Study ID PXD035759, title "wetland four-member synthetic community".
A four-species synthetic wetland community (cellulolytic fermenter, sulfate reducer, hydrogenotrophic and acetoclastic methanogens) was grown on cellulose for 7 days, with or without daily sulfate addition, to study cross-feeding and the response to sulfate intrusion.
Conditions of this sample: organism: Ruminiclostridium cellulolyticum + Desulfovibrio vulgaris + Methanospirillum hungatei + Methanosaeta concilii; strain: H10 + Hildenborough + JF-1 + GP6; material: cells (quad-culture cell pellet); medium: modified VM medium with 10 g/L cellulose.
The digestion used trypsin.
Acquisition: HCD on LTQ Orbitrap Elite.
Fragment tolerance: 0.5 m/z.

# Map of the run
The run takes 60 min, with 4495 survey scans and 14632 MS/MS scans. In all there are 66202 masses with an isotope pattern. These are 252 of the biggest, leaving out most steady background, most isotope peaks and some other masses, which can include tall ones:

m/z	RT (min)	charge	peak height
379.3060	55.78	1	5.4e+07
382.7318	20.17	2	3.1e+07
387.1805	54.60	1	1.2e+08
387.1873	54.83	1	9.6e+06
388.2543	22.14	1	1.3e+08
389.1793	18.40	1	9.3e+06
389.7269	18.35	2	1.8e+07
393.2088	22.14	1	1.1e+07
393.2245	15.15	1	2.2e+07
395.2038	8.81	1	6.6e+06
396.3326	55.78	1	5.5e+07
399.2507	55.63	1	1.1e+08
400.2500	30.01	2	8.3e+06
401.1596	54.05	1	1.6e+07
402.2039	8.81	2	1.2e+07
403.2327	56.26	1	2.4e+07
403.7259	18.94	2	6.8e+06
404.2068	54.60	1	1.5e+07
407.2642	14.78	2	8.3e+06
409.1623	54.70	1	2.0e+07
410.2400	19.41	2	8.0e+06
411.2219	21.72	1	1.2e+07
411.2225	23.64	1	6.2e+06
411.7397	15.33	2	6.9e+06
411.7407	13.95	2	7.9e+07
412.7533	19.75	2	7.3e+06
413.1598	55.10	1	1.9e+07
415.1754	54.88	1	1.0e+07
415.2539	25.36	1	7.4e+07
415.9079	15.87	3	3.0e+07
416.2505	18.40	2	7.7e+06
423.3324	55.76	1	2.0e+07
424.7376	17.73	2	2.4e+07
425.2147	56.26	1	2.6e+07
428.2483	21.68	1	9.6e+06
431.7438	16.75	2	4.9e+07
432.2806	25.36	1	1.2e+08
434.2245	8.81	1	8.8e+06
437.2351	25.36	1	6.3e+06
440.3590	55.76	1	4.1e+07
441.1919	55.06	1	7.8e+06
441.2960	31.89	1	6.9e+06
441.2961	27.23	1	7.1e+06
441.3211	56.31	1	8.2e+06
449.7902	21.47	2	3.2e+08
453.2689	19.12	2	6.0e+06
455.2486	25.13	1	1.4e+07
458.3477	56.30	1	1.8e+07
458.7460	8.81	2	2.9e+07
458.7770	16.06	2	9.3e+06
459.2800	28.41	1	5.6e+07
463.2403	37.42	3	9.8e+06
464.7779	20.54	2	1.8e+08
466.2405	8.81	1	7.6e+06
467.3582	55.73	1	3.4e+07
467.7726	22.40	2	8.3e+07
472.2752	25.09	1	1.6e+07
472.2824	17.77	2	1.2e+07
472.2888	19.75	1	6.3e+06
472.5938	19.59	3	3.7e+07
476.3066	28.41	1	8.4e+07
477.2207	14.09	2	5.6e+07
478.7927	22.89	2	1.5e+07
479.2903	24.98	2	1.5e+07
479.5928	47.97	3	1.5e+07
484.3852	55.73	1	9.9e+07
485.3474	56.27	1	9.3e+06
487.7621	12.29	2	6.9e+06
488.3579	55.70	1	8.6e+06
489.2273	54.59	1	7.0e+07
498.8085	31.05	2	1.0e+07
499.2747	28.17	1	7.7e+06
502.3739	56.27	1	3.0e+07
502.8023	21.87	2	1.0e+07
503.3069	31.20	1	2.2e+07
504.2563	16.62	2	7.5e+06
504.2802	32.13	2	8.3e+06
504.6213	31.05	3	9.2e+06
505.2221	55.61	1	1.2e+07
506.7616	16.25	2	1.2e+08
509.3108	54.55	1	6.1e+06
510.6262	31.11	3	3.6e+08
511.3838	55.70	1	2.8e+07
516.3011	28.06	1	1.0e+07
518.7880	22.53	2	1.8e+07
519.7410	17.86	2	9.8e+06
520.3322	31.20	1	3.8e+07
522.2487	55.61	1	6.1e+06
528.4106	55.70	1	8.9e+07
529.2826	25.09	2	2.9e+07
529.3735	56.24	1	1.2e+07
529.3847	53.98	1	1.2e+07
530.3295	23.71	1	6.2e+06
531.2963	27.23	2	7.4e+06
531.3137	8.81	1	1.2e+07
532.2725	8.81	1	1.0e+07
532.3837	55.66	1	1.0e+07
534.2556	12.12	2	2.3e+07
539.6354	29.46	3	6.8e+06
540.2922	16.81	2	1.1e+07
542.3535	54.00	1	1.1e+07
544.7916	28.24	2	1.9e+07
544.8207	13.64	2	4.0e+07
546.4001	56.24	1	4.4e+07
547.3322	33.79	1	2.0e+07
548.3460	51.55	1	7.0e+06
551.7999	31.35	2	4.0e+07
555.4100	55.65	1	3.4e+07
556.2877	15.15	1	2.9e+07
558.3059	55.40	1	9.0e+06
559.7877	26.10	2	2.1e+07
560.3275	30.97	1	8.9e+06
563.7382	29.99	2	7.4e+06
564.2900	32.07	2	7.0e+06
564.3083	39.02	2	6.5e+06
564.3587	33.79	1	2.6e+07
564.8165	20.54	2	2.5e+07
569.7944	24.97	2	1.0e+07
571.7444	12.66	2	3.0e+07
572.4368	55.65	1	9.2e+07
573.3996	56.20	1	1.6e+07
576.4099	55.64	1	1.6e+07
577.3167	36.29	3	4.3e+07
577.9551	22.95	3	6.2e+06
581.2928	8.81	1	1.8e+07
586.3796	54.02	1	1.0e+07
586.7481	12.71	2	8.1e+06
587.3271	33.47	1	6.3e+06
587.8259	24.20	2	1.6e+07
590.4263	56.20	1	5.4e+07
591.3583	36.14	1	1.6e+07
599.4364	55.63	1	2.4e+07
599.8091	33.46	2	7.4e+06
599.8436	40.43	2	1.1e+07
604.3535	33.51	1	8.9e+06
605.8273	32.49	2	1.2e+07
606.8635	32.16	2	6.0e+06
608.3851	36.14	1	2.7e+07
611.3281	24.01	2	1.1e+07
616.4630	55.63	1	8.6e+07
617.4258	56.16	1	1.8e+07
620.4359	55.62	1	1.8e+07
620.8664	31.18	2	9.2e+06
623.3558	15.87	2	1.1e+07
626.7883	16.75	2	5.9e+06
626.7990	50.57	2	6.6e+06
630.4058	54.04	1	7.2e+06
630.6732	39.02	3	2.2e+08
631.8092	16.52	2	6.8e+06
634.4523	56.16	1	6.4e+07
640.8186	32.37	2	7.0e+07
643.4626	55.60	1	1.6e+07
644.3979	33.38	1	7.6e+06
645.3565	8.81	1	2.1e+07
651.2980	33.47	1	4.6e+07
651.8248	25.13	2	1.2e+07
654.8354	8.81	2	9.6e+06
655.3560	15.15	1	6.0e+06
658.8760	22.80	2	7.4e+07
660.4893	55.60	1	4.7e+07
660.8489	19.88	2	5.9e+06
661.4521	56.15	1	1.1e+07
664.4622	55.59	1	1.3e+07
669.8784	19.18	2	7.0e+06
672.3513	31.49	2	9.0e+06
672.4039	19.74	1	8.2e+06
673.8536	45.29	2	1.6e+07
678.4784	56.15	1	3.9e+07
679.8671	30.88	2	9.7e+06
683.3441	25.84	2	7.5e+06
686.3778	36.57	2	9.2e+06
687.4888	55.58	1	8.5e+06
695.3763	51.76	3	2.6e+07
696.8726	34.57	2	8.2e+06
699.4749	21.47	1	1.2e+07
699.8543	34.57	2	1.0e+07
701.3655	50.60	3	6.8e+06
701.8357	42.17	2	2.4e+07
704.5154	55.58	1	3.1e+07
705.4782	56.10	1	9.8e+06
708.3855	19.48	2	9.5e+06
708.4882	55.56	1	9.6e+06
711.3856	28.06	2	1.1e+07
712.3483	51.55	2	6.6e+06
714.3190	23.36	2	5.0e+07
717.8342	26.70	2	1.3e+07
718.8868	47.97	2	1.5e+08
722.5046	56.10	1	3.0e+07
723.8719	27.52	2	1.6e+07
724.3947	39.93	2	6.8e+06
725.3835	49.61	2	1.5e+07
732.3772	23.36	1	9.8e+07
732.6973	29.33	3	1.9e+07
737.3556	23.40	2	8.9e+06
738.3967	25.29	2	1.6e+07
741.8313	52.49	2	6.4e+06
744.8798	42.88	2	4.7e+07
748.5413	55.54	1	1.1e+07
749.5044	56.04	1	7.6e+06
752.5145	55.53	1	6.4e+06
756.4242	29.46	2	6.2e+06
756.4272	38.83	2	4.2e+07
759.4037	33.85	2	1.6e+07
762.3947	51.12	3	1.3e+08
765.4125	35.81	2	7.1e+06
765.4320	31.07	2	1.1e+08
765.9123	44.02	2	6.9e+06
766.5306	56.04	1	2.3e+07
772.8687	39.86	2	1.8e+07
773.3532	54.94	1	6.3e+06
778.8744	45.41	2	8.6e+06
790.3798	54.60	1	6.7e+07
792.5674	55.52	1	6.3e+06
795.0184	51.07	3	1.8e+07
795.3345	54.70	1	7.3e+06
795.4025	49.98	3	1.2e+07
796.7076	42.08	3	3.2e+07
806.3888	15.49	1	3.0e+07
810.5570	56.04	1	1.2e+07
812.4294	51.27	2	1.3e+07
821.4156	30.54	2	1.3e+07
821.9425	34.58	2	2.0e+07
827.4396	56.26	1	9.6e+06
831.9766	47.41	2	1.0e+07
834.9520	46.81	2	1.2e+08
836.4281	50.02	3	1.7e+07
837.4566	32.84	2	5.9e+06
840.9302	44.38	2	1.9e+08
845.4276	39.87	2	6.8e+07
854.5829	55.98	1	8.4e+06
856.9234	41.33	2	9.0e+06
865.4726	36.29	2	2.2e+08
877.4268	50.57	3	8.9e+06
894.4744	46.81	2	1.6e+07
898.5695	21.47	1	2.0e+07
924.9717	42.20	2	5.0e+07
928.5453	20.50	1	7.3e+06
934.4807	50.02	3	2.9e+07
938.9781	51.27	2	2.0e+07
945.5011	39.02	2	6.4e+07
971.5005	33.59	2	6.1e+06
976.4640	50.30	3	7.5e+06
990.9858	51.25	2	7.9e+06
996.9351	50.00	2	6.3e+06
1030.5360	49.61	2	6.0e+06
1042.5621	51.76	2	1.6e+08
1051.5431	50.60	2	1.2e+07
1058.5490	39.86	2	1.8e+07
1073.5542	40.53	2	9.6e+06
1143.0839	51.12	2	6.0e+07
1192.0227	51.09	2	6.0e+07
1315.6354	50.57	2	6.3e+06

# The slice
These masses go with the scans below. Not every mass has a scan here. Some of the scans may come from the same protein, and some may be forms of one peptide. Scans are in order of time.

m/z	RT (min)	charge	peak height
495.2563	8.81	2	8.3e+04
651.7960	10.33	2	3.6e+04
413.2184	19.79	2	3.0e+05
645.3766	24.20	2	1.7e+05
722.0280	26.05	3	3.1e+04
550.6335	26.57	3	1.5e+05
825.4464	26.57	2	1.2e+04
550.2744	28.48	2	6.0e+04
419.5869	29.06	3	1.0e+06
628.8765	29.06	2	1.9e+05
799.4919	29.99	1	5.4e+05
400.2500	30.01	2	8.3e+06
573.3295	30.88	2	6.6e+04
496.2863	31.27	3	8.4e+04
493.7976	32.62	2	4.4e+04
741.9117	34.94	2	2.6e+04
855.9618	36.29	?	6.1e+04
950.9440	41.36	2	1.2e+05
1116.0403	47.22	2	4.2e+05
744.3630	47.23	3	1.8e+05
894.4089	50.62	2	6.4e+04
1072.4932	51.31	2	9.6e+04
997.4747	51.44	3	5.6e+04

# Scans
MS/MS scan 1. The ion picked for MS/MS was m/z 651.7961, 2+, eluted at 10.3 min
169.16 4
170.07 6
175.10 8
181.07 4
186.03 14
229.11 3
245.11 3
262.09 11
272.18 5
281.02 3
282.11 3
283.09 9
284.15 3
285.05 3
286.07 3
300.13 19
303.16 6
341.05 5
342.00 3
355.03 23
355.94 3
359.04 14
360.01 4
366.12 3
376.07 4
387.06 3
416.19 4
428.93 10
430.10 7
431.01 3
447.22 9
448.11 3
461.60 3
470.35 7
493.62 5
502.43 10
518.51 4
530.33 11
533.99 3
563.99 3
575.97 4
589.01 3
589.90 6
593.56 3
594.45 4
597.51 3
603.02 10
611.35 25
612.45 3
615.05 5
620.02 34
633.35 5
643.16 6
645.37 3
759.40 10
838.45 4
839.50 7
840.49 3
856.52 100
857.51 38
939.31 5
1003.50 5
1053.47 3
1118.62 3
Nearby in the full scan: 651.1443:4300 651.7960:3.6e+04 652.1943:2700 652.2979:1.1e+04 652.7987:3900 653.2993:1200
Peaks accounted for:
mz,ion
169.16,b2-NH3
175.10,y1
186.03,b2
272.18,a3
282.11,b3-H2O
283.09,b3-NH3
300.13,b3
303.16,y2
416.19,y3
428.93,y7²⁺
447.22,b4
448.11,b4 iso1
502.43,y8²⁺
530.33,y4
645.37,y5
759.40,y6
838.45,y7-H2O
839.50,y7-NH3
840.49,y7-NH3 iso1
856.52,y7
857.51,y7 iso1
1003.50,y8
Suggested sequence: ANNM(ox)PNDNIQR (confident, 99%)
Source protein: Probable transcriptional regulatory protein Ccel_0181 (Ccel_0181, B8I4L5)

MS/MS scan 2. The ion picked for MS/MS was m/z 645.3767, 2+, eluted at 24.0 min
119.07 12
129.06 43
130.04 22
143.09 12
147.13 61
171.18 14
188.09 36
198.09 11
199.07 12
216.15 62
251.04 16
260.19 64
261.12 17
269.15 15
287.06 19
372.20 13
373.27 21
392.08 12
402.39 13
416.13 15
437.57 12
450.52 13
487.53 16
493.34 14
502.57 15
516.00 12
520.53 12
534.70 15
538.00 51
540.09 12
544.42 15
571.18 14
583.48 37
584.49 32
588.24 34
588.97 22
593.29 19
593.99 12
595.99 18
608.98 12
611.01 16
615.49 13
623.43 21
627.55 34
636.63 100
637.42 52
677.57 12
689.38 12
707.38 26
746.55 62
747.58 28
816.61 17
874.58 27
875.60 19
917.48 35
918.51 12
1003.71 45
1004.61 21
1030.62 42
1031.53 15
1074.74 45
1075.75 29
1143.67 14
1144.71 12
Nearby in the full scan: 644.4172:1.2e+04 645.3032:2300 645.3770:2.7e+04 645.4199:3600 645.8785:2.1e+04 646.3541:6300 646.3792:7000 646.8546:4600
Peaks accounted for:
mz,ion
129.06,y1-H2O
147.13,y1
188.09,a2
198.09,b2-H2O
199.07,b2-NH3
216.15,b2
260.19,y2
269.15,b3-H2O
287.06,b3
373.27,y3
416.13,b4
502.57,y8²⁺
516.00,b9²⁺
538.00,y9²⁺
544.42,b5
583.48,y5
636.63,p-H2O²⁺
689.38,b6-H2O
707.38,b6
746.55,y6
747.58,y6 iso1
874.58,y7
875.60,y7 iso1
917.48,b8
918.51,b8 iso1
1003.71,y8
1004.61,y8 iso1
1030.62,b9
1031.53,b9 iso1
1074.74,y9
1075.75,y9 iso1
1143.67,b10
1144.71,b10 iso1
Suggested sequence: NTAEKYPLILK (confident, 99%)
Source protein: Periplasmic binding protein (Ccel_3204, B8I0G8)

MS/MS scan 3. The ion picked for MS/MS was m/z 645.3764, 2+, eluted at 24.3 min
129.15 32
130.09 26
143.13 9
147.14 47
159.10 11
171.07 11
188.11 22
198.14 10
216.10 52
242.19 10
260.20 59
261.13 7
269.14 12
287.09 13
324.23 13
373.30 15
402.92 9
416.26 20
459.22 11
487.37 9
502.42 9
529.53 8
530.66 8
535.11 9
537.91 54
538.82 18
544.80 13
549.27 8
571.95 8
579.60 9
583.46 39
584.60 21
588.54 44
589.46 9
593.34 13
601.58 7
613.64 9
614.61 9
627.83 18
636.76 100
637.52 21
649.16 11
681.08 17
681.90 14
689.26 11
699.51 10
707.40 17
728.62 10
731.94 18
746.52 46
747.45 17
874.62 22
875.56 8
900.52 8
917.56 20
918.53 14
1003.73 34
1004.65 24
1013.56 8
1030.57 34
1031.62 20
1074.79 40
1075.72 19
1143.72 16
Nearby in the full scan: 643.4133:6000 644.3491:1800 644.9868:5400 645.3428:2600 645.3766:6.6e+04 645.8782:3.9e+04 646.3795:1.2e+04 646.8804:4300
Same precursor as scan 2 and at about the same time. The peaks in common include that scan's y3, y5, y6, y7, y8, y8²⁺, y9 and y9²⁺.
Peaks accounted for:
mz,ion
129.15,y1-H2O
147.14,y1
188.11,a2
198.14,b2-H2O
216.10,b2
242.19,y2-H2O
260.20,y2
269.14,b3-H2O
287.09,b3
373.30,y3
402.92,b7²⁺
416.26,b4
502.42,y8²⁺
537.91,y9²⁺
583.46,y5
588.54,y10²⁺
636.76,p-H2O²⁺
707.40,b6
746.52,y6
747.45,y6 iso1
874.62,y7
875.56,y7 iso1
900.52,b8-NH3
917.56,b8
918.53,b8 iso1
1003.73,y8
1004.65,y8 iso1
1013.56,b9-NH3
1030.57,b9
1031.62,b9 iso1
1074.79,y9
1075.72,y9 iso1
1143.72,b10
Suggested sequence: NTAEKYPLILK (confident, 99%)
Source protein: Periplasmic binding protein (Ccel_3204, B8I0G8)

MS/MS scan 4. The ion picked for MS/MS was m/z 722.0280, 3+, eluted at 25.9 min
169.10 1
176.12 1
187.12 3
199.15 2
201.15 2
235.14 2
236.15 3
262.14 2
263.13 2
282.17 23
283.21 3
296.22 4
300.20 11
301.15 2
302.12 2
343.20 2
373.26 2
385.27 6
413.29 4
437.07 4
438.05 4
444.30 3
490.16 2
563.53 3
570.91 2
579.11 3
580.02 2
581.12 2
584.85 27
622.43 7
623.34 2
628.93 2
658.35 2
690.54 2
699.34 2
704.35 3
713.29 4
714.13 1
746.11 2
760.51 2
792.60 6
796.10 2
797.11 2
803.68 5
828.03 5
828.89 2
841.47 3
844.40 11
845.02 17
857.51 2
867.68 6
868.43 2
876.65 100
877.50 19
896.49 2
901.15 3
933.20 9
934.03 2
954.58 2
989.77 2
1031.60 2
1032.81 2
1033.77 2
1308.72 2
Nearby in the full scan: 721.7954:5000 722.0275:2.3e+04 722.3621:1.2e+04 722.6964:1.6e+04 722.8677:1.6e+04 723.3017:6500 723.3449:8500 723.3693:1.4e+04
Peaks accounted for:
mz,ion
187.12,b2
282.17,b3-H2O
300.20,b3
385.27,a4
413.29,b4
437.07,y12³⁺
584.85,y17³⁺
622.43,y18³⁺
690.54,y13²⁺
792.60,y15²⁺
828.03,y16²⁺
841.47,y7-H2O
876.65,y17²⁺
933.20,y18²⁺
1308.72,y12
Suggested sequence: VSIIPAGM(ox)AGGYTASRPQEDK (confident, 99%)
Source protein: ATP-dependent zinc metalloprotease FtsH (ftsH, B8I4B9)

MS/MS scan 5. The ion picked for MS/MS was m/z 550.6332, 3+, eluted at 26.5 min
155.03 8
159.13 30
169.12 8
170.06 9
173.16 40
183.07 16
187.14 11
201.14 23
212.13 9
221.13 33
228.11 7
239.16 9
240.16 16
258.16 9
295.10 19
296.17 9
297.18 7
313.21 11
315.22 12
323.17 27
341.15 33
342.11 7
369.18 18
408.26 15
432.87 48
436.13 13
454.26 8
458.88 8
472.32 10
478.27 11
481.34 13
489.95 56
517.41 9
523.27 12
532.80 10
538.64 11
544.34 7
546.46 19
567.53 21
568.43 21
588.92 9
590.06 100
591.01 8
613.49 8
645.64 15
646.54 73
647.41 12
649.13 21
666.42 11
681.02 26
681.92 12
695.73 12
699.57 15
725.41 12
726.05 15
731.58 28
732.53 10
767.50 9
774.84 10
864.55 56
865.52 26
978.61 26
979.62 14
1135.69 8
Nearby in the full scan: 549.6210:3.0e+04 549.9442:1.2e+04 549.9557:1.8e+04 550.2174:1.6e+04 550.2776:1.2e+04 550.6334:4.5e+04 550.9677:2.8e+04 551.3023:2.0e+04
Peaks accounted for:
mz,ion
173.16,a2
183.07,b2-H2O
201.14,b2
240.16,b3-H2O
258.16,b3
341.15,b4-H2O
432.87,y7²⁺
454.26,b5-H2O
472.32,b5
489.95,y8²⁺
546.46,y9²⁺
567.53,y4
590.06,y10²⁺
646.54,y11²⁺
666.42,y5
725.41,y13²⁺
767.50,y6
864.55,y7
865.52,y7 iso1
978.61,y8
979.62,y8 iso1
Suggested sequence: EAGTISINPTVTKYR (confident, 99%)
Source protein: Pyrrolo-quinoline quinone (Ccel_2464, B8I628)

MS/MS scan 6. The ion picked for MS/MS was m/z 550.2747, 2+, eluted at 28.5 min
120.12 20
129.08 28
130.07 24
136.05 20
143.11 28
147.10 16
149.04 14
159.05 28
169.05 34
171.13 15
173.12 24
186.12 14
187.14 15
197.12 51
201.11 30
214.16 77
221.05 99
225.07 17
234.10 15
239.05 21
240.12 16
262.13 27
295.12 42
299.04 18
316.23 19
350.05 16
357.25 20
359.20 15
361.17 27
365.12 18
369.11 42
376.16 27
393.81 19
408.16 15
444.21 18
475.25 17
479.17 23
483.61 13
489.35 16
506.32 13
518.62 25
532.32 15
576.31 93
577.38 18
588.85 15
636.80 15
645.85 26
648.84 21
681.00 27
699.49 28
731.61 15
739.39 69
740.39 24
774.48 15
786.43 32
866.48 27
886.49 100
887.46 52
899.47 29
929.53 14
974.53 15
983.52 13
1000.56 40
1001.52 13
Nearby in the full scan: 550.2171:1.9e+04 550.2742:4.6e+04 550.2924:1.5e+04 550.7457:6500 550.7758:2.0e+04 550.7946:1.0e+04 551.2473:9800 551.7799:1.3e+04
Peaks accounted for:
mz,ion
120.12,immonium F
129.08,y1-H2O
136.05,immonium Y
147.10,y1
186.12,a2
197.12,b2-NH3
214.16,b2
262.13,y2
359.20,y3-NH3
361.17,b3
376.16,y3
489.35,y4
506.32,b4-H2O
576.31,y5
577.38,y5 iso1
739.39,y6
740.39,y6 iso1
886.49,y7
887.46,y7 iso1
1000.56,y8
1001.52,y8 iso1
Suggested sequence: VNFYSLNDK (confident, 99%)
Source protein: Periplasmic binding protein (Ccel_3204, B8I0G8)

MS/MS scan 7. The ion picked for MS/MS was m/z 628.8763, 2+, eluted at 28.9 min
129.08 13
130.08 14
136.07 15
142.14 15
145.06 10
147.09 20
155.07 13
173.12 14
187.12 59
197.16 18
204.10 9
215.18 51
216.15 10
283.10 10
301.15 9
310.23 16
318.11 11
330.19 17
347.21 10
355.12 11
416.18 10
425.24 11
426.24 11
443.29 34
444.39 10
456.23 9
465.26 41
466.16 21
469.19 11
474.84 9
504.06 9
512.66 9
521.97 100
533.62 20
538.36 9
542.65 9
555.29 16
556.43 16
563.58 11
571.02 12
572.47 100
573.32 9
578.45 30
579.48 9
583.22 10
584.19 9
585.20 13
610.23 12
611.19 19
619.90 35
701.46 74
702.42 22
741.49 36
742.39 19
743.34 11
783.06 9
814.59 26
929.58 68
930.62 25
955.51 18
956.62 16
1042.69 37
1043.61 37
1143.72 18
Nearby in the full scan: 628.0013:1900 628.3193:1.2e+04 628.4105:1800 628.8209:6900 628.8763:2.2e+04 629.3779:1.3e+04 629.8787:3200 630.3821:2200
Peaks accounted for:
mz,ion
129.08,y1-H2O
147.09,y1
187.12,a2
197.16,b2-H2O
215.18,b2
310.23,b3-H2O
347.21,y3
425.24,b4-H2O
443.29,b4
444.39,b4 iso1
465.26,y8²⁺
521.97,y9²⁺
538.36,b5-H2O
556.43,b5
572.47,y10²⁺
619.90,p-H2O²⁺
701.46,y6
702.42,y6 iso1
814.59,y7
929.58,y8
930.62,y8 iso1
1042.69,y9
1143.72,y10
Suggested sequence: ITIDLPKETVK (confident, 98%)
Source protein: GerMN domain-containing protein (Ccel_2460, B8I624)

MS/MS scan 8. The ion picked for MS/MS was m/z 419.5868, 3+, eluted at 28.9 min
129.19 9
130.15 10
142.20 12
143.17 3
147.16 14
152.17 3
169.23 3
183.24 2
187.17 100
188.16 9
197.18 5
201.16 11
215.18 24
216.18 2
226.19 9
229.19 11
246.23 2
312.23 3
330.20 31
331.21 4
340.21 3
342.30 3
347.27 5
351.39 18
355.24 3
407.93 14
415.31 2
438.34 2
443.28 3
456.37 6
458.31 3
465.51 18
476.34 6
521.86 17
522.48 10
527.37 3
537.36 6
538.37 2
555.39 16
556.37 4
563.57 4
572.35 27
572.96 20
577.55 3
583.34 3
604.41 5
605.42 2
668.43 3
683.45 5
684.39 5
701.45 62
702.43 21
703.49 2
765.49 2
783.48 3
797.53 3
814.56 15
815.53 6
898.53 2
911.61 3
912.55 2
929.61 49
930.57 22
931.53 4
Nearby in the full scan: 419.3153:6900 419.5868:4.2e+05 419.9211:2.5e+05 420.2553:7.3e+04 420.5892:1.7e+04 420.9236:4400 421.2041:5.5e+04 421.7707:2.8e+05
The same neutral mass as scan 7, at another charge and at about the same time. Shared peaks include scan 7's y1, y3, y6, y7, y8, y8²⁺, y9²⁺ and y10²⁺.
Peaks accounted for:
mz,ion
129.19,y1-H2O
130.15,y1-NH3
147.16,y1
187.17,a2
197.18,b2-H2O
215.18,b2
229.19,y2-NH3
246.23,y2
330.20,y3-NH3
347.27,y3
351.39,y6²⁺
407.93,y7²⁺
415.31,a4
443.28,b4
458.31,y4-H2O
465.51,y8²⁺
476.34,y4
521.86,y9²⁺
572.35,y10²⁺
604.41,y5
605.42,y5 iso1
683.45,y6-H2O
701.45,y6
702.43,y6 iso1
797.53,y7-NH3
814.56,y7
815.53,y7 iso1
911.61,y8-H2O
929.61,y8
930.57,y8 iso1
Suggested sequence: ITIDLPKETVK (confident, 99%)
Source protein: GerMN domain-containing protein (Ccel_2460, B8I624)

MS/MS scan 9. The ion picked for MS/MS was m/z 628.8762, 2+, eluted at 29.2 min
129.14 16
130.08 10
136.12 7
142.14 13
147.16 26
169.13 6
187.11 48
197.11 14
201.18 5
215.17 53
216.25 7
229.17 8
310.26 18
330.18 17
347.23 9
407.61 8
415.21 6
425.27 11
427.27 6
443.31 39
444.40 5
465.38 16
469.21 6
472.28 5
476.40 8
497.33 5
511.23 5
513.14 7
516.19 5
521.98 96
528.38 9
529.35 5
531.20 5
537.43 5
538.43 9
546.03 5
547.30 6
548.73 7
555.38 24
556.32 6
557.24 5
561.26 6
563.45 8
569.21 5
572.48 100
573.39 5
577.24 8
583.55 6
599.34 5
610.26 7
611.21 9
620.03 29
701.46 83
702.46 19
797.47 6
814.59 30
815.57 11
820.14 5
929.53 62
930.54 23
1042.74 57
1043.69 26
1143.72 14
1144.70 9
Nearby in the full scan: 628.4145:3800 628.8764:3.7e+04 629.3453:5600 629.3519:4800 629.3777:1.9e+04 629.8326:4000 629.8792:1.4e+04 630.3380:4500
The same precursor as scan 7 and at about the same time. Shared peaks include that scan's y6, y7, y8, y8²⁺, y9, y9²⁺, y10 and y10²⁺.
Peaks accounted for:
mz,ion
129.14,y1-H2O
147.16,y1
187.11,a2
197.11,b2-H2O
215.17,b2
229.17,y2-NH3
310.26,b3-H2O
330.18,y3-NH3
347.23,y3
415.21,a4
425.27,b4-H2O
443.31,b4
444.40,b4 iso1
465.38,y8²⁺
476.40,y4
521.98,y9²⁺
528.38,a5
538.43,b5-H2O
563.45,y10-H2O²⁺
572.48,y10²⁺
620.03,p-H2O²⁺
701.46,y6
702.46,y6 iso1
797.47,y7-NH3
814.59,y7
815.57,y7 iso1
929.53,y8
930.54,y8 iso1
1042.74,y9
1043.69,y9 iso1
1143.72,y10
1144.70,y10 iso1
Suggested sequence: ITIDLPKETVK (confident, 99%)
Source protein: GerMN domain-containing protein (Ccel_2460, B8I624)

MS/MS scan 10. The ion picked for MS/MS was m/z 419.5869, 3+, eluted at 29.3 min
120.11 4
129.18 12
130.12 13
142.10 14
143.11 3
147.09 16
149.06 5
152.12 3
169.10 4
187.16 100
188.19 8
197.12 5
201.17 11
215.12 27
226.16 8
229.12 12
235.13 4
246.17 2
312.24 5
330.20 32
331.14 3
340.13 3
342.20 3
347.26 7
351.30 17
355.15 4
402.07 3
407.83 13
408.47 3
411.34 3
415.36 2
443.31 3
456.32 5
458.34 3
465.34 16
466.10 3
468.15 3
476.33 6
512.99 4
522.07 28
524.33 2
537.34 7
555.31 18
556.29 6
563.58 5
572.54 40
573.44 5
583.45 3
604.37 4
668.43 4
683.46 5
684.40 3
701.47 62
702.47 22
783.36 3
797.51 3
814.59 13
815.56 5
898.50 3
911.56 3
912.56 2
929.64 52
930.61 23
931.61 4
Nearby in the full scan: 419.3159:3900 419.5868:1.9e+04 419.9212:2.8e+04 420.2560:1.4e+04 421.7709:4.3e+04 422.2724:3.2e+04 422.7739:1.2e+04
The same precursor as scan 8 and at about the same time. The peaks in common include that scan's y6, y6²⁺, y7, y7²⁺, y8, y8²⁺, y9²⁺ and y10²⁺.
Peaks accounted for:
mz,ion
129.18,y1-H2O
130.12,y1-NH3
147.09,y1
187.16,a2
197.12,b2-H2O
215.12,b2
246.17,y2
330.20,y3-NH3
347.26,y3
351.30,y6²⁺
407.83,y7²⁺
443.31,b4
458.34,y4-H2O
465.34,y8²⁺
476.33,y4
522.07,y9²⁺
572.54,y10²⁺
604.37,y5
683.46,y6-H2O
701.47,y6
702.47,y6 iso1
797.51,y7-NH3
814.59,y7
815.56,y7 iso1
911.56,y8-H2O
929.64,y8
930.61,y8 iso1
Suggested sequence: ITIDLPKETVK (confident, 99%)
Source protein: GerMN domain-containing protein (Ccel_2460, B8I624)

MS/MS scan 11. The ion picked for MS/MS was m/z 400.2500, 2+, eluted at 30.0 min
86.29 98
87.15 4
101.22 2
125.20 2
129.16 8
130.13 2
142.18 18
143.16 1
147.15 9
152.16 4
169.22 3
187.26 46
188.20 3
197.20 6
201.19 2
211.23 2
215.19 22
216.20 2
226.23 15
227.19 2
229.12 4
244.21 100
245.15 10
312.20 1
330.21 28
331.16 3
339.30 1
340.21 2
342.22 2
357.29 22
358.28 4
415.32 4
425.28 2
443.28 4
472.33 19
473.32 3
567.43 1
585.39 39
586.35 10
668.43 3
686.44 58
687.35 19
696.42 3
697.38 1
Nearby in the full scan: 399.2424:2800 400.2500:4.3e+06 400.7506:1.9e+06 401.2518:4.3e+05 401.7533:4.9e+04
Relative to scan 9, this peptide measures about 457.25 Da lighter. The peaks in common include scan 9's b2, b4 and y1. Shifted by that mass: scan 9's y6 to 244.21 (y2 here), y7 to 357.29 (y3 here), y8 to 472.33 (y4 here), y9 to 585.39 (y5 here), y10 to 686.44 (y6 here).
Peaks accounted for:
mz,ion
129.16,y1-H2O
147.15,y1
187.26,a2
197.20,b2-H2O
215.19,b2
226.23,y2-H2O
244.21,y2
339.30,y3-H2O
340.21,y3-NH3
357.29,y3
358.28,y3 iso1
415.32,a4
425.28,b4-H2O
443.28,b4
472.33,y4
473.32,y4 iso1
567.43,y5-H2O
585.39,y5
586.35,y5 iso1
668.43,y6-H2O
686.44,y6
687.35,y6 iso1
Suggested sequence: ITIDLPK (confident, 99%)
Source protein: GerMN domain-containing protein (Ccel_2460, B8I624)

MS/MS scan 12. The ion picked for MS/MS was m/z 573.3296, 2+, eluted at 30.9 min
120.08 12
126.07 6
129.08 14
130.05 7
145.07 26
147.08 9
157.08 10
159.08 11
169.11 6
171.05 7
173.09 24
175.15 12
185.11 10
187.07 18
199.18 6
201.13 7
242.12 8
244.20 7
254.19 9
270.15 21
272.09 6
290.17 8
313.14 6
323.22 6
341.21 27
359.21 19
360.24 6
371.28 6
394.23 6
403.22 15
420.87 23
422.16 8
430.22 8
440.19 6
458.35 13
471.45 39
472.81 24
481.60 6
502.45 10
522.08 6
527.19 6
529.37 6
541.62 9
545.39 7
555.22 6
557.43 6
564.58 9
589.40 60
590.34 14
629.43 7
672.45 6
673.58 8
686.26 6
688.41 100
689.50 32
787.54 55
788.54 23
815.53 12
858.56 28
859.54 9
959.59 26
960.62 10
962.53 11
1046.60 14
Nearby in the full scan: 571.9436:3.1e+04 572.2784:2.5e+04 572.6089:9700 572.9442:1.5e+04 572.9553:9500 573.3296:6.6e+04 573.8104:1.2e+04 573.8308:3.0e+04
Peaks accounted for:
mz,ion
157.08,y1-H2O
159.08,a2
169.11,b2-H2O
175.15,y1
187.07,b2
270.15,b3-H2O
272.09,y2-H2O
290.17,y2
341.21,b4-H2O
359.21,b4
360.24,b4 iso1
394.23,y7²⁺
403.22,y3
440.19,b5-H2O
458.35,b5
471.45,y9-H2O²⁺
502.45,y4
529.37,a6
557.43,b6
564.58,p-H2O²⁺
589.40,y5
590.34,y5 iso1
688.41,y6
689.50,y6 iso1
787.54,y7
788.54,y7 iso1
858.56,y8
859.54,y8 iso1
959.59,y9
960.62,y9 iso1
1046.60,y10
Suggested sequence: VSTAVVSVLDR (confident, 99%)
Source protein: Amino acid adenylation domain protein (Ccel_0977, B8I979)

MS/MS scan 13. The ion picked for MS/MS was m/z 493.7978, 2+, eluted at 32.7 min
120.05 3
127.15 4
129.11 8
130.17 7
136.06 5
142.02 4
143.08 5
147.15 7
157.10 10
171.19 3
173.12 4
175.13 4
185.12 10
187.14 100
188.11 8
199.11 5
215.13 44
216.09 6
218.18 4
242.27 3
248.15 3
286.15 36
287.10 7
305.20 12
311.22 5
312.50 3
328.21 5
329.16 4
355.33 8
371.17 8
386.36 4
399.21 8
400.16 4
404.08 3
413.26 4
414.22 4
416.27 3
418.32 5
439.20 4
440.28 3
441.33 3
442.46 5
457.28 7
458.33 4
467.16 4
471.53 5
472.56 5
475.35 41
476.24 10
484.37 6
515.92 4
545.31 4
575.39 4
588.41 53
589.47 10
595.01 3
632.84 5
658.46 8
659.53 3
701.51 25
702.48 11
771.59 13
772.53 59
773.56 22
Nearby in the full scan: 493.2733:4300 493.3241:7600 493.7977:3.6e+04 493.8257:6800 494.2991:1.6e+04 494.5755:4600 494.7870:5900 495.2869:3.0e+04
Peaks accounted for:
mz,ion
129.11,y1-H2O
147.15,y1
187.14,a2
215.13,b2
218.18,y2
286.15,b3
305.20,y3
371.17,a4
399.21,b4
418.32,y4
457.28,y5-H2O
475.35,y5
476.24,y5 iso1
588.41,y6
589.47,y6 iso1
701.51,y7
702.48,y7 iso1
772.53,y8
773.56,y8 iso1
Suggested sequence: DVAIIGISAK (confident, 99%)
Source protein: Amino acid adenylation domain protein (Ccel_0977, B8I979)

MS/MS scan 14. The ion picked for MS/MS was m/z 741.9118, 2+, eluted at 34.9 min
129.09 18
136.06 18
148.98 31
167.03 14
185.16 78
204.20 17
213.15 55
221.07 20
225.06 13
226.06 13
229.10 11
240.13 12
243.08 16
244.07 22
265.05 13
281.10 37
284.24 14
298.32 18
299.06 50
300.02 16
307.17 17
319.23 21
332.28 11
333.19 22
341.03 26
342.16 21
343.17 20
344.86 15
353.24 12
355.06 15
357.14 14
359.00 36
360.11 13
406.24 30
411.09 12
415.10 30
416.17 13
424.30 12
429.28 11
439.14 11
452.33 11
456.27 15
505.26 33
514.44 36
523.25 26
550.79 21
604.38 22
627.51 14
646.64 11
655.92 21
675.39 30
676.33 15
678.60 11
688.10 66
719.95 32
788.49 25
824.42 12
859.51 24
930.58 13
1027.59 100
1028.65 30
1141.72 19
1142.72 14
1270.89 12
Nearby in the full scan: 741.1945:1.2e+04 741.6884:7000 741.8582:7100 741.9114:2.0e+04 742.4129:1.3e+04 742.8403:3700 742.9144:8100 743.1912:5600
Peaks accounted for:
mz,ion
129.09,y1-H2O
185.16,a2
204.20,y2
213.15,b2
319.23,y3
406.24,y4
456.27,b4
505.26,y5
514.44,y11²⁺
604.38,y6
675.39,y7
676.33,y7 iso1
788.49,y8
859.51,y9
930.58,y10
1027.59,y11
1028.65,y11 iso1
1141.72,y12
1142.72,y12 iso1
Suggested sequence: VLENPAALAVVSN(deam)GK (confident, 98%)
Source protein: Amino acid adenylation domain protein (Ccel_0977, B8I979)

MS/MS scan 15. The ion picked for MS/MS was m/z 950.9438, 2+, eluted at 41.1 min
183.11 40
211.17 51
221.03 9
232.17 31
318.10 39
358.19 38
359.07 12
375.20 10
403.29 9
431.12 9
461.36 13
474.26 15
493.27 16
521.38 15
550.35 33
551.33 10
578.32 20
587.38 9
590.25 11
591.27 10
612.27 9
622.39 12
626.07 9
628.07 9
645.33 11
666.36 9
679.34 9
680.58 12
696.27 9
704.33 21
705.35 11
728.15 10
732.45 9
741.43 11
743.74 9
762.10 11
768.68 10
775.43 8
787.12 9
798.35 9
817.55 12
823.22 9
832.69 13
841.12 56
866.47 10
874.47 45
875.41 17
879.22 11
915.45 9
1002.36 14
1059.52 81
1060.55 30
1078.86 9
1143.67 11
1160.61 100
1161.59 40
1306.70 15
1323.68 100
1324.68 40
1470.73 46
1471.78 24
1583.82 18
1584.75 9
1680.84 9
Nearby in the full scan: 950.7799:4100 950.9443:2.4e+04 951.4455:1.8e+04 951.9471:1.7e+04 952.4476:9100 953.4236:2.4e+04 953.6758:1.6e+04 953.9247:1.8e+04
Peaks accounted for:
mz,ion
221.03,b2
232.17,y2
318.10,b3
403.29,a4
431.12,b4
461.36,y4
521.38,y10-H2O²⁺
550.35,a5
578.32,b5
590.25,y5
704.33,y6
705.35,y6 iso1
741.43,b6
817.55,y7
841.12,y15²⁺
874.47,y8
875.41,y8 iso1
1002.36,y9
1059.52,y10
1060.55,y10 iso1
1160.61,y11
1161.59,y11 iso1
1306.70,y12-NH3
1323.68,y12
1324.68,y12 iso1
1470.73,y13
1471.78,y13 iso1
1583.82,y14
1584.75,y14 iso1
1680.84,y15
Suggested sequence: GYPLFYTGQGLNENDGR (confident, 99%)
Source protein: Pyrrolo-quinoline quinone (Ccel_2464, B8I628)

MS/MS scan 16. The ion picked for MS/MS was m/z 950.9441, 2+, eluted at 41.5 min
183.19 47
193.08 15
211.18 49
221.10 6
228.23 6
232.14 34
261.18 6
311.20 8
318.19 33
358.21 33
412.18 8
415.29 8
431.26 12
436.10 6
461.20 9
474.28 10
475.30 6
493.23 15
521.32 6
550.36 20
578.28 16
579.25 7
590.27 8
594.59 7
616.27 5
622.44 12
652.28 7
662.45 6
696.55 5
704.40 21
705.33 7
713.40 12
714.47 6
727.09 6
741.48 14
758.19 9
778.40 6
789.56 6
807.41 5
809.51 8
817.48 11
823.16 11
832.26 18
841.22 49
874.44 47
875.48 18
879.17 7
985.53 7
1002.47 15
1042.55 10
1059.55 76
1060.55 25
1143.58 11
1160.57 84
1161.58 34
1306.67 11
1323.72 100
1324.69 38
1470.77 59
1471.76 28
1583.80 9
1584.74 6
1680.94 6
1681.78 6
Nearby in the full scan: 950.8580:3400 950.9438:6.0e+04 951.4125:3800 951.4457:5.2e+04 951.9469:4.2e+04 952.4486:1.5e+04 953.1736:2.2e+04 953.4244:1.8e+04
The same precursor as scan 15 and at about the same time. Shared peaks include that scan's y9, y10, y11, y12, y13, y14, y15 and y15²⁺.
Peaks accounted for:
mz,ion
193.08,a2
221.10,b2
232.14,y2
318.19,b3
431.26,b4
461.20,y4
521.32,y10-H2O²⁺
550.36,a5
578.28,b5
579.25,b5 iso1
590.27,y5
662.45,y12²⁺
704.40,y6
705.33,y6 iso1
713.40,a6
741.48,b6
817.48,y7
841.22,y15²⁺
874.44,y8
875.48,y8 iso1
985.53,y9-NH3
1002.47,y9
1042.55,y10-NH3
1059.55,y10
1060.55,y10 iso1
1143.58,y11-NH3
1160.57,y11
1161.58,y11 iso1
1306.67,y12-NH3
1323.72,y12
1324.69,y12 iso1
1470.77,y13
1471.76,y13 iso1
1583.80,y14
1584.74,y14 iso1
1680.94,y15
1681.78,y15 iso1
Suggested sequence: GYPLFYTGQGLNENDGR (confident, 99%)
Source protein: Pyrrolo-quinoline quinone (Ccel_2464, B8I628)

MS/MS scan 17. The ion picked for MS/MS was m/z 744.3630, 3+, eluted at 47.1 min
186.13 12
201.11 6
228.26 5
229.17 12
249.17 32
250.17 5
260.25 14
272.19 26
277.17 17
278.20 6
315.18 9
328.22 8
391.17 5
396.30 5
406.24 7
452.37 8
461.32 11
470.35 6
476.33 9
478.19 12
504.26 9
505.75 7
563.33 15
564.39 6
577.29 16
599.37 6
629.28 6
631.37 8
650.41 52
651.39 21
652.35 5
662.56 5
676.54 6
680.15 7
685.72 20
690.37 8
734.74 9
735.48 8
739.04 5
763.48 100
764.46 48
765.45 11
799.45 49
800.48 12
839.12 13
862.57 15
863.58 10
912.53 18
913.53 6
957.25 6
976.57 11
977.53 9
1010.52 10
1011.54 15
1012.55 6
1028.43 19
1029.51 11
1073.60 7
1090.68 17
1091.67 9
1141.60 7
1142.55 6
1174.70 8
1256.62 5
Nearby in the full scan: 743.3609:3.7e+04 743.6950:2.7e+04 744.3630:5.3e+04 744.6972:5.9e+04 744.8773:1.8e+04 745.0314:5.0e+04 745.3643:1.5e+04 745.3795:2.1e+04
Peaks accounted for:
mz,ion
249.17,a2
260.25,y2
277.17,b2
406.24,b3
476.33,y4
563.33,y5
564.39,y5 iso1
650.41,y6
651.39,y6 iso1
676.54,b12-H2O²⁺
685.72,b12²⁺
734.74,b13²⁺
763.48,y7
764.46,y7 iso1
862.57,y8
863.58,y8 iso1
976.57,y9
1010.52,b9-H2O
1028.43,b9
1029.51,b9 iso1
1073.60,y10-NH3
1090.68,y10
1091.67,y10 iso1
1141.60,b10
1142.55,b10 iso1
Suggested sequence: LYETDM(ox)TSAINNVLSSTDIK (confident, 99%)
Source protein: GerMN domain-containing protein (Ccel_2460, B8I624)

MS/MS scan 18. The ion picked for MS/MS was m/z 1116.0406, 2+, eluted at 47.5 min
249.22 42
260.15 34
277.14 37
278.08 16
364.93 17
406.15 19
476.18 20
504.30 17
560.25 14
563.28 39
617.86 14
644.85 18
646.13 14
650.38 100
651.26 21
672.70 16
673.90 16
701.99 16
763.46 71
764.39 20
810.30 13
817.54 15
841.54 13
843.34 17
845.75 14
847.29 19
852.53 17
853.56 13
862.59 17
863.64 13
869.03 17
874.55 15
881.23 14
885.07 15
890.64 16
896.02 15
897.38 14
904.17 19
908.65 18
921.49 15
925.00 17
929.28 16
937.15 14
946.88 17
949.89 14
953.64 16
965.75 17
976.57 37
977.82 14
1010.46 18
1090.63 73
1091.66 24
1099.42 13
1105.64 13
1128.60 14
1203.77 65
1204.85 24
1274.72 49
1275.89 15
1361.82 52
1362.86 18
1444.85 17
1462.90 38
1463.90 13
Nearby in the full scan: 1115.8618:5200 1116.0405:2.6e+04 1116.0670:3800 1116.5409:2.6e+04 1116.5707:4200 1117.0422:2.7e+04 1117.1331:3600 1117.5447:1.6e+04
Same neutral mass as scan 17, in a different charge state and at about the same time. The peaks in common include scan 17's y2, y4, y5, y6, y7, y8, y9 and y10.
Peaks accounted for:
mz,ion
249.22,a2
260.15,y2
277.14,b2
406.15,b3
476.18,y4
563.28,y5
650.38,y6
651.26,y6 iso1
763.46,y7
764.39,y7 iso1
852.53,b7-H2O
862.59,y8
976.57,y9
1010.46,b9-H2O
1090.63,y10
1091.66,y10 iso1
1203.77,y11
1204.85,y11 iso1
1274.72,y12
1275.89,y12 iso1
1361.82,y13
1362.86,y13 iso1
1444.85,y14-H2O
1462.90,y14
1463.90,y14 iso1
Suggested sequence: LYETDM(ox)TSAINNVLSSTDIK (confident, 99%)
Source protein: GerMN domain-containing protein (Ccel_2460, B8I624)

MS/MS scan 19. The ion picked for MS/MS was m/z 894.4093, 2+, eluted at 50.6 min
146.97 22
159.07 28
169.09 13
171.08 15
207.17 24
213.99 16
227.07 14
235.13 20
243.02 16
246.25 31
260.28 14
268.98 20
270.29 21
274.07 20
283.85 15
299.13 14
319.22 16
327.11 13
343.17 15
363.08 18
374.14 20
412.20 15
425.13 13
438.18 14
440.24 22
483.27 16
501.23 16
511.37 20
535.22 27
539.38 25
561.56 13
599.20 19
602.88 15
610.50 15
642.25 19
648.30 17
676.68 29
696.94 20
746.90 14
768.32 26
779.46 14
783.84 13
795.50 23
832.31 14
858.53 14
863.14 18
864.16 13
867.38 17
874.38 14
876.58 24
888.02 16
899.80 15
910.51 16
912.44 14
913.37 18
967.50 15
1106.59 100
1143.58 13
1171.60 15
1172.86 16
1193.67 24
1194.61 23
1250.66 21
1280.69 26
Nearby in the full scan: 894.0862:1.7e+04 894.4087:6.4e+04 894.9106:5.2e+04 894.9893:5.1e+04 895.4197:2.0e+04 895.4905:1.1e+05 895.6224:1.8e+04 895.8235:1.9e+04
Peaks accounted for:
mz,ion
146.97,y1
159.07,immonium W
207.17,a2
235.13,b2
319.22,y3
535.22,y5
648.30,y6
779.46,b7
795.50,y7
910.51,y8
1106.59,y10
1193.67,y11
1280.69,y12
Suggested sequence: AYSWSSPVDFLSEDGK (confident, 99%)
Source protein: Pyrrolo-quinoline quinone (Ccel_2464, B8I628)

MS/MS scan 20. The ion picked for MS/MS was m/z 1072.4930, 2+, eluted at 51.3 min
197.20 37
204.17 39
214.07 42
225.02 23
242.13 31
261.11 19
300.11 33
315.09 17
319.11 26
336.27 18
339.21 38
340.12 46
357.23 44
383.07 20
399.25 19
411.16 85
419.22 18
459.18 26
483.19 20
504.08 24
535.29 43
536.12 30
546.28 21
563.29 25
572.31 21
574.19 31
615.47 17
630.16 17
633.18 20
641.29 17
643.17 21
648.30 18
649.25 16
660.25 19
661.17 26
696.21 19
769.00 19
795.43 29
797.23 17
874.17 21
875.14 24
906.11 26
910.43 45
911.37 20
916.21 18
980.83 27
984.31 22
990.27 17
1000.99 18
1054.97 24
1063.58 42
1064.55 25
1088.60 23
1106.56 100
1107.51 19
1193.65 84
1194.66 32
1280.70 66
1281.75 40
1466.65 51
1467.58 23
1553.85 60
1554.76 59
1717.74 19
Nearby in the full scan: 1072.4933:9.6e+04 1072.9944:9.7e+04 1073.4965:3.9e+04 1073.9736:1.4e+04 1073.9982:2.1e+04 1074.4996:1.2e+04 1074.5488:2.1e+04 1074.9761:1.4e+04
Compared with scan 19, this peptide measures about 356.17 Da heavier. Shared peaks include that scan's y3, y5, y6, y7, y8, y10, y11 and y12.
Peaks accounted for:
mz,ion
204.17,y2
214.07,a2
225.02,b2-NH3
242.13,b2
319.11,y3
339.21,b3-H2O
340.12,b3-NH3
357.23,b3
411.16,b4-NH3
535.29,y5
563.29,a5
648.30,y6
660.25,b6-H2O
661.17,b6-NH3
795.43,y7
910.43,y8
911.37,y8 iso1
1063.58,p-H2O²⁺
1088.60,y10-H2O
1106.56,y10
1107.51,y10 iso1
1193.65,y11
1194.66,y11 iso1
1280.70,y12
1281.75,y12 iso1
1466.65,y13
1467.58,y13 iso1
1553.85,y14
1554.76,y14 iso1
Suggested sequence: QLDAYSWSSPVDFLSEDGK (confident, 99%)
Source protein: Pyrrolo-quinoline quinone (Ccel_2464, B8I628)

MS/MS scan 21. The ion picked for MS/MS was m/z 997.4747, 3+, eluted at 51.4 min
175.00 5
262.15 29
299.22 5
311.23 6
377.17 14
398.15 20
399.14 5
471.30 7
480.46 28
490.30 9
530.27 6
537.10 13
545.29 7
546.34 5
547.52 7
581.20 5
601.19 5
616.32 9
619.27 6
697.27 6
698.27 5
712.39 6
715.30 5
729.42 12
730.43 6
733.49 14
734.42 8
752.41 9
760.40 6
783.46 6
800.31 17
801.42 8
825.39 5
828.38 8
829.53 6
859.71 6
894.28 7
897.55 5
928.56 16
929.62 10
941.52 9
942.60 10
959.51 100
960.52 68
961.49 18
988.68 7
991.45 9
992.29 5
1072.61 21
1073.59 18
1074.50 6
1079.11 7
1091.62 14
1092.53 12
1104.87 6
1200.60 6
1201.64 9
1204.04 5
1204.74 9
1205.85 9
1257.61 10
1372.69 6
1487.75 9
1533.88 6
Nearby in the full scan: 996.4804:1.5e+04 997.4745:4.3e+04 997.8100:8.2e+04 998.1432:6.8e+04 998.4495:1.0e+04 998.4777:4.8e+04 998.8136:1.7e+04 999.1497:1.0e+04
Peaks accounted for:
mz,ion
262.15,y2
299.22,b3
377.17,y3
398.15,b4
399.14,b4 iso1
480.46,y8²⁺
490.30,y4
537.10,y9²⁺
545.29,b5
616.32,b6
619.27,y5
712.39,b7-NH3
715.30,y6-H2O
729.42,b7
730.43,b7 iso1
733.49,y6
734.42,y6 iso1
752.41,b14²⁺
783.46,b8-NH3
928.56,b9
929.62,b9 iso1
941.52,y8-H2O or y17-H2O²⁺
959.51,y8
960.52,y8 iso1
991.45,p-H2O³⁺
1072.61,y9
1091.62,b10
1092.53,b10 iso1
1200.60,y10
1204.74,b11
1257.61,y11
1372.69,y12
1487.75,y13
Suggested sequence: SPNVFALAQYIGNQDDGQLPENEIDSR (confident, 99%)
Source protein: Amino acid adenylation domain protein (Ccel_0977, B8I979)

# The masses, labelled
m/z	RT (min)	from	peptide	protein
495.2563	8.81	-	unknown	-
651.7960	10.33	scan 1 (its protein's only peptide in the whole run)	ANNM(ox)PNDNIQR	Ccel_0181 (rests on one peptide)
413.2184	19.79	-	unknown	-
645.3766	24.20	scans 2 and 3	NTAEKYPLILK	Periplasmic binding protein (B8I0G8)
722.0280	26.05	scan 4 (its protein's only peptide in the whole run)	VSIIPAGM(ox)AGGYTASRPQEDK	ftsH (rests on one peptide)
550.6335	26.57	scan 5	EAGTISINPTVTKYR	Pyrrolo-quinoline quinone (B8I628)
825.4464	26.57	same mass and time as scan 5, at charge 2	EAGTISINPTVTKYR	Pyrrolo-quinoline quinone (B8I628)
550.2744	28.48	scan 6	VNFYSLNDK	Periplasmic binding protein (B8I0G8)
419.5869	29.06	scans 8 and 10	ITIDLPKETVK	GerMN domain-containing protein (B8I624)
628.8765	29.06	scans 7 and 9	ITIDLPKETVK	GerMN domain-containing protein (B8I624)
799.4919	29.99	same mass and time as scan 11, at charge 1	ITIDLPK	GerMN domain-containing protein (B8I624)
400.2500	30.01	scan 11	ITIDLPK	GerMN domain-containing protein (B8I624)
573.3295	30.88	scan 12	VSTAVVSVLDR	Amino acid adenylation domain protein (B8I979)
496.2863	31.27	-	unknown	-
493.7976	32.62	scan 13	DVAIIGISAK	Amino acid adenylation domain protein (B8I979)
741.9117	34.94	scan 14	VLENPAALAVVSN(deam)GK	Amino acid adenylation domain protein (B8I979)
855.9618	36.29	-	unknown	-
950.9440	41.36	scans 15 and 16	GYPLFYTGQGLNENDGR	Pyrrolo-quinoline quinone (B8I628)
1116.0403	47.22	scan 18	LYETDM(ox)TSAINNVLSSTDIK	GerMN domain-containing protein (B8I624)
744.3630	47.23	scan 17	LYETDM(ox)TSAINNVLSSTDIK	GerMN domain-containing protein (B8I624)
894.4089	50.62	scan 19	AYSWSSPVDFLSEDGK	Pyrrolo-quinoline quinone (B8I628)
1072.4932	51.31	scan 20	QLDAYSWSSPVDFLSEDGK	Pyrrolo-quinoline quinone (B8I628)
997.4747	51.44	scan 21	SPNVFALAQYIGNQDDGQLPENEIDSR	Amino acid adenylation domain protein (B8I979)

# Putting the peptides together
- Scans 2, 3 and 6: 2 peptides of Periplasmic binding protein (Ccel_3204, B8I0G8). These scans cover residues 45-55 and 275-283 of its 333 residues.
- Scans 5, 15, 16, 19 and 20: 4 peptides of Pyrrolo-quinoline quinone (Ccel_2464, B8I628). These scans cover residues 272-288, 356-370 and 529-547 of its 605 residues.
- Scans 7, 8, 9, 10, 11, 17 and 18: 3 peptides of GerMN domain-containing protein (Ccel_2460, B8I624). These scans cover residues 101-120 and 131-141 of its 215 residues.
- Scans 12, 13, 14 and 21: 4 peptides of Amino acid adenylation domain protein (Ccel_0977, B8I979). These scans cover residues 39-48, 2852-2866, 3267-3277 and 3689-3715 of its 3739 residues.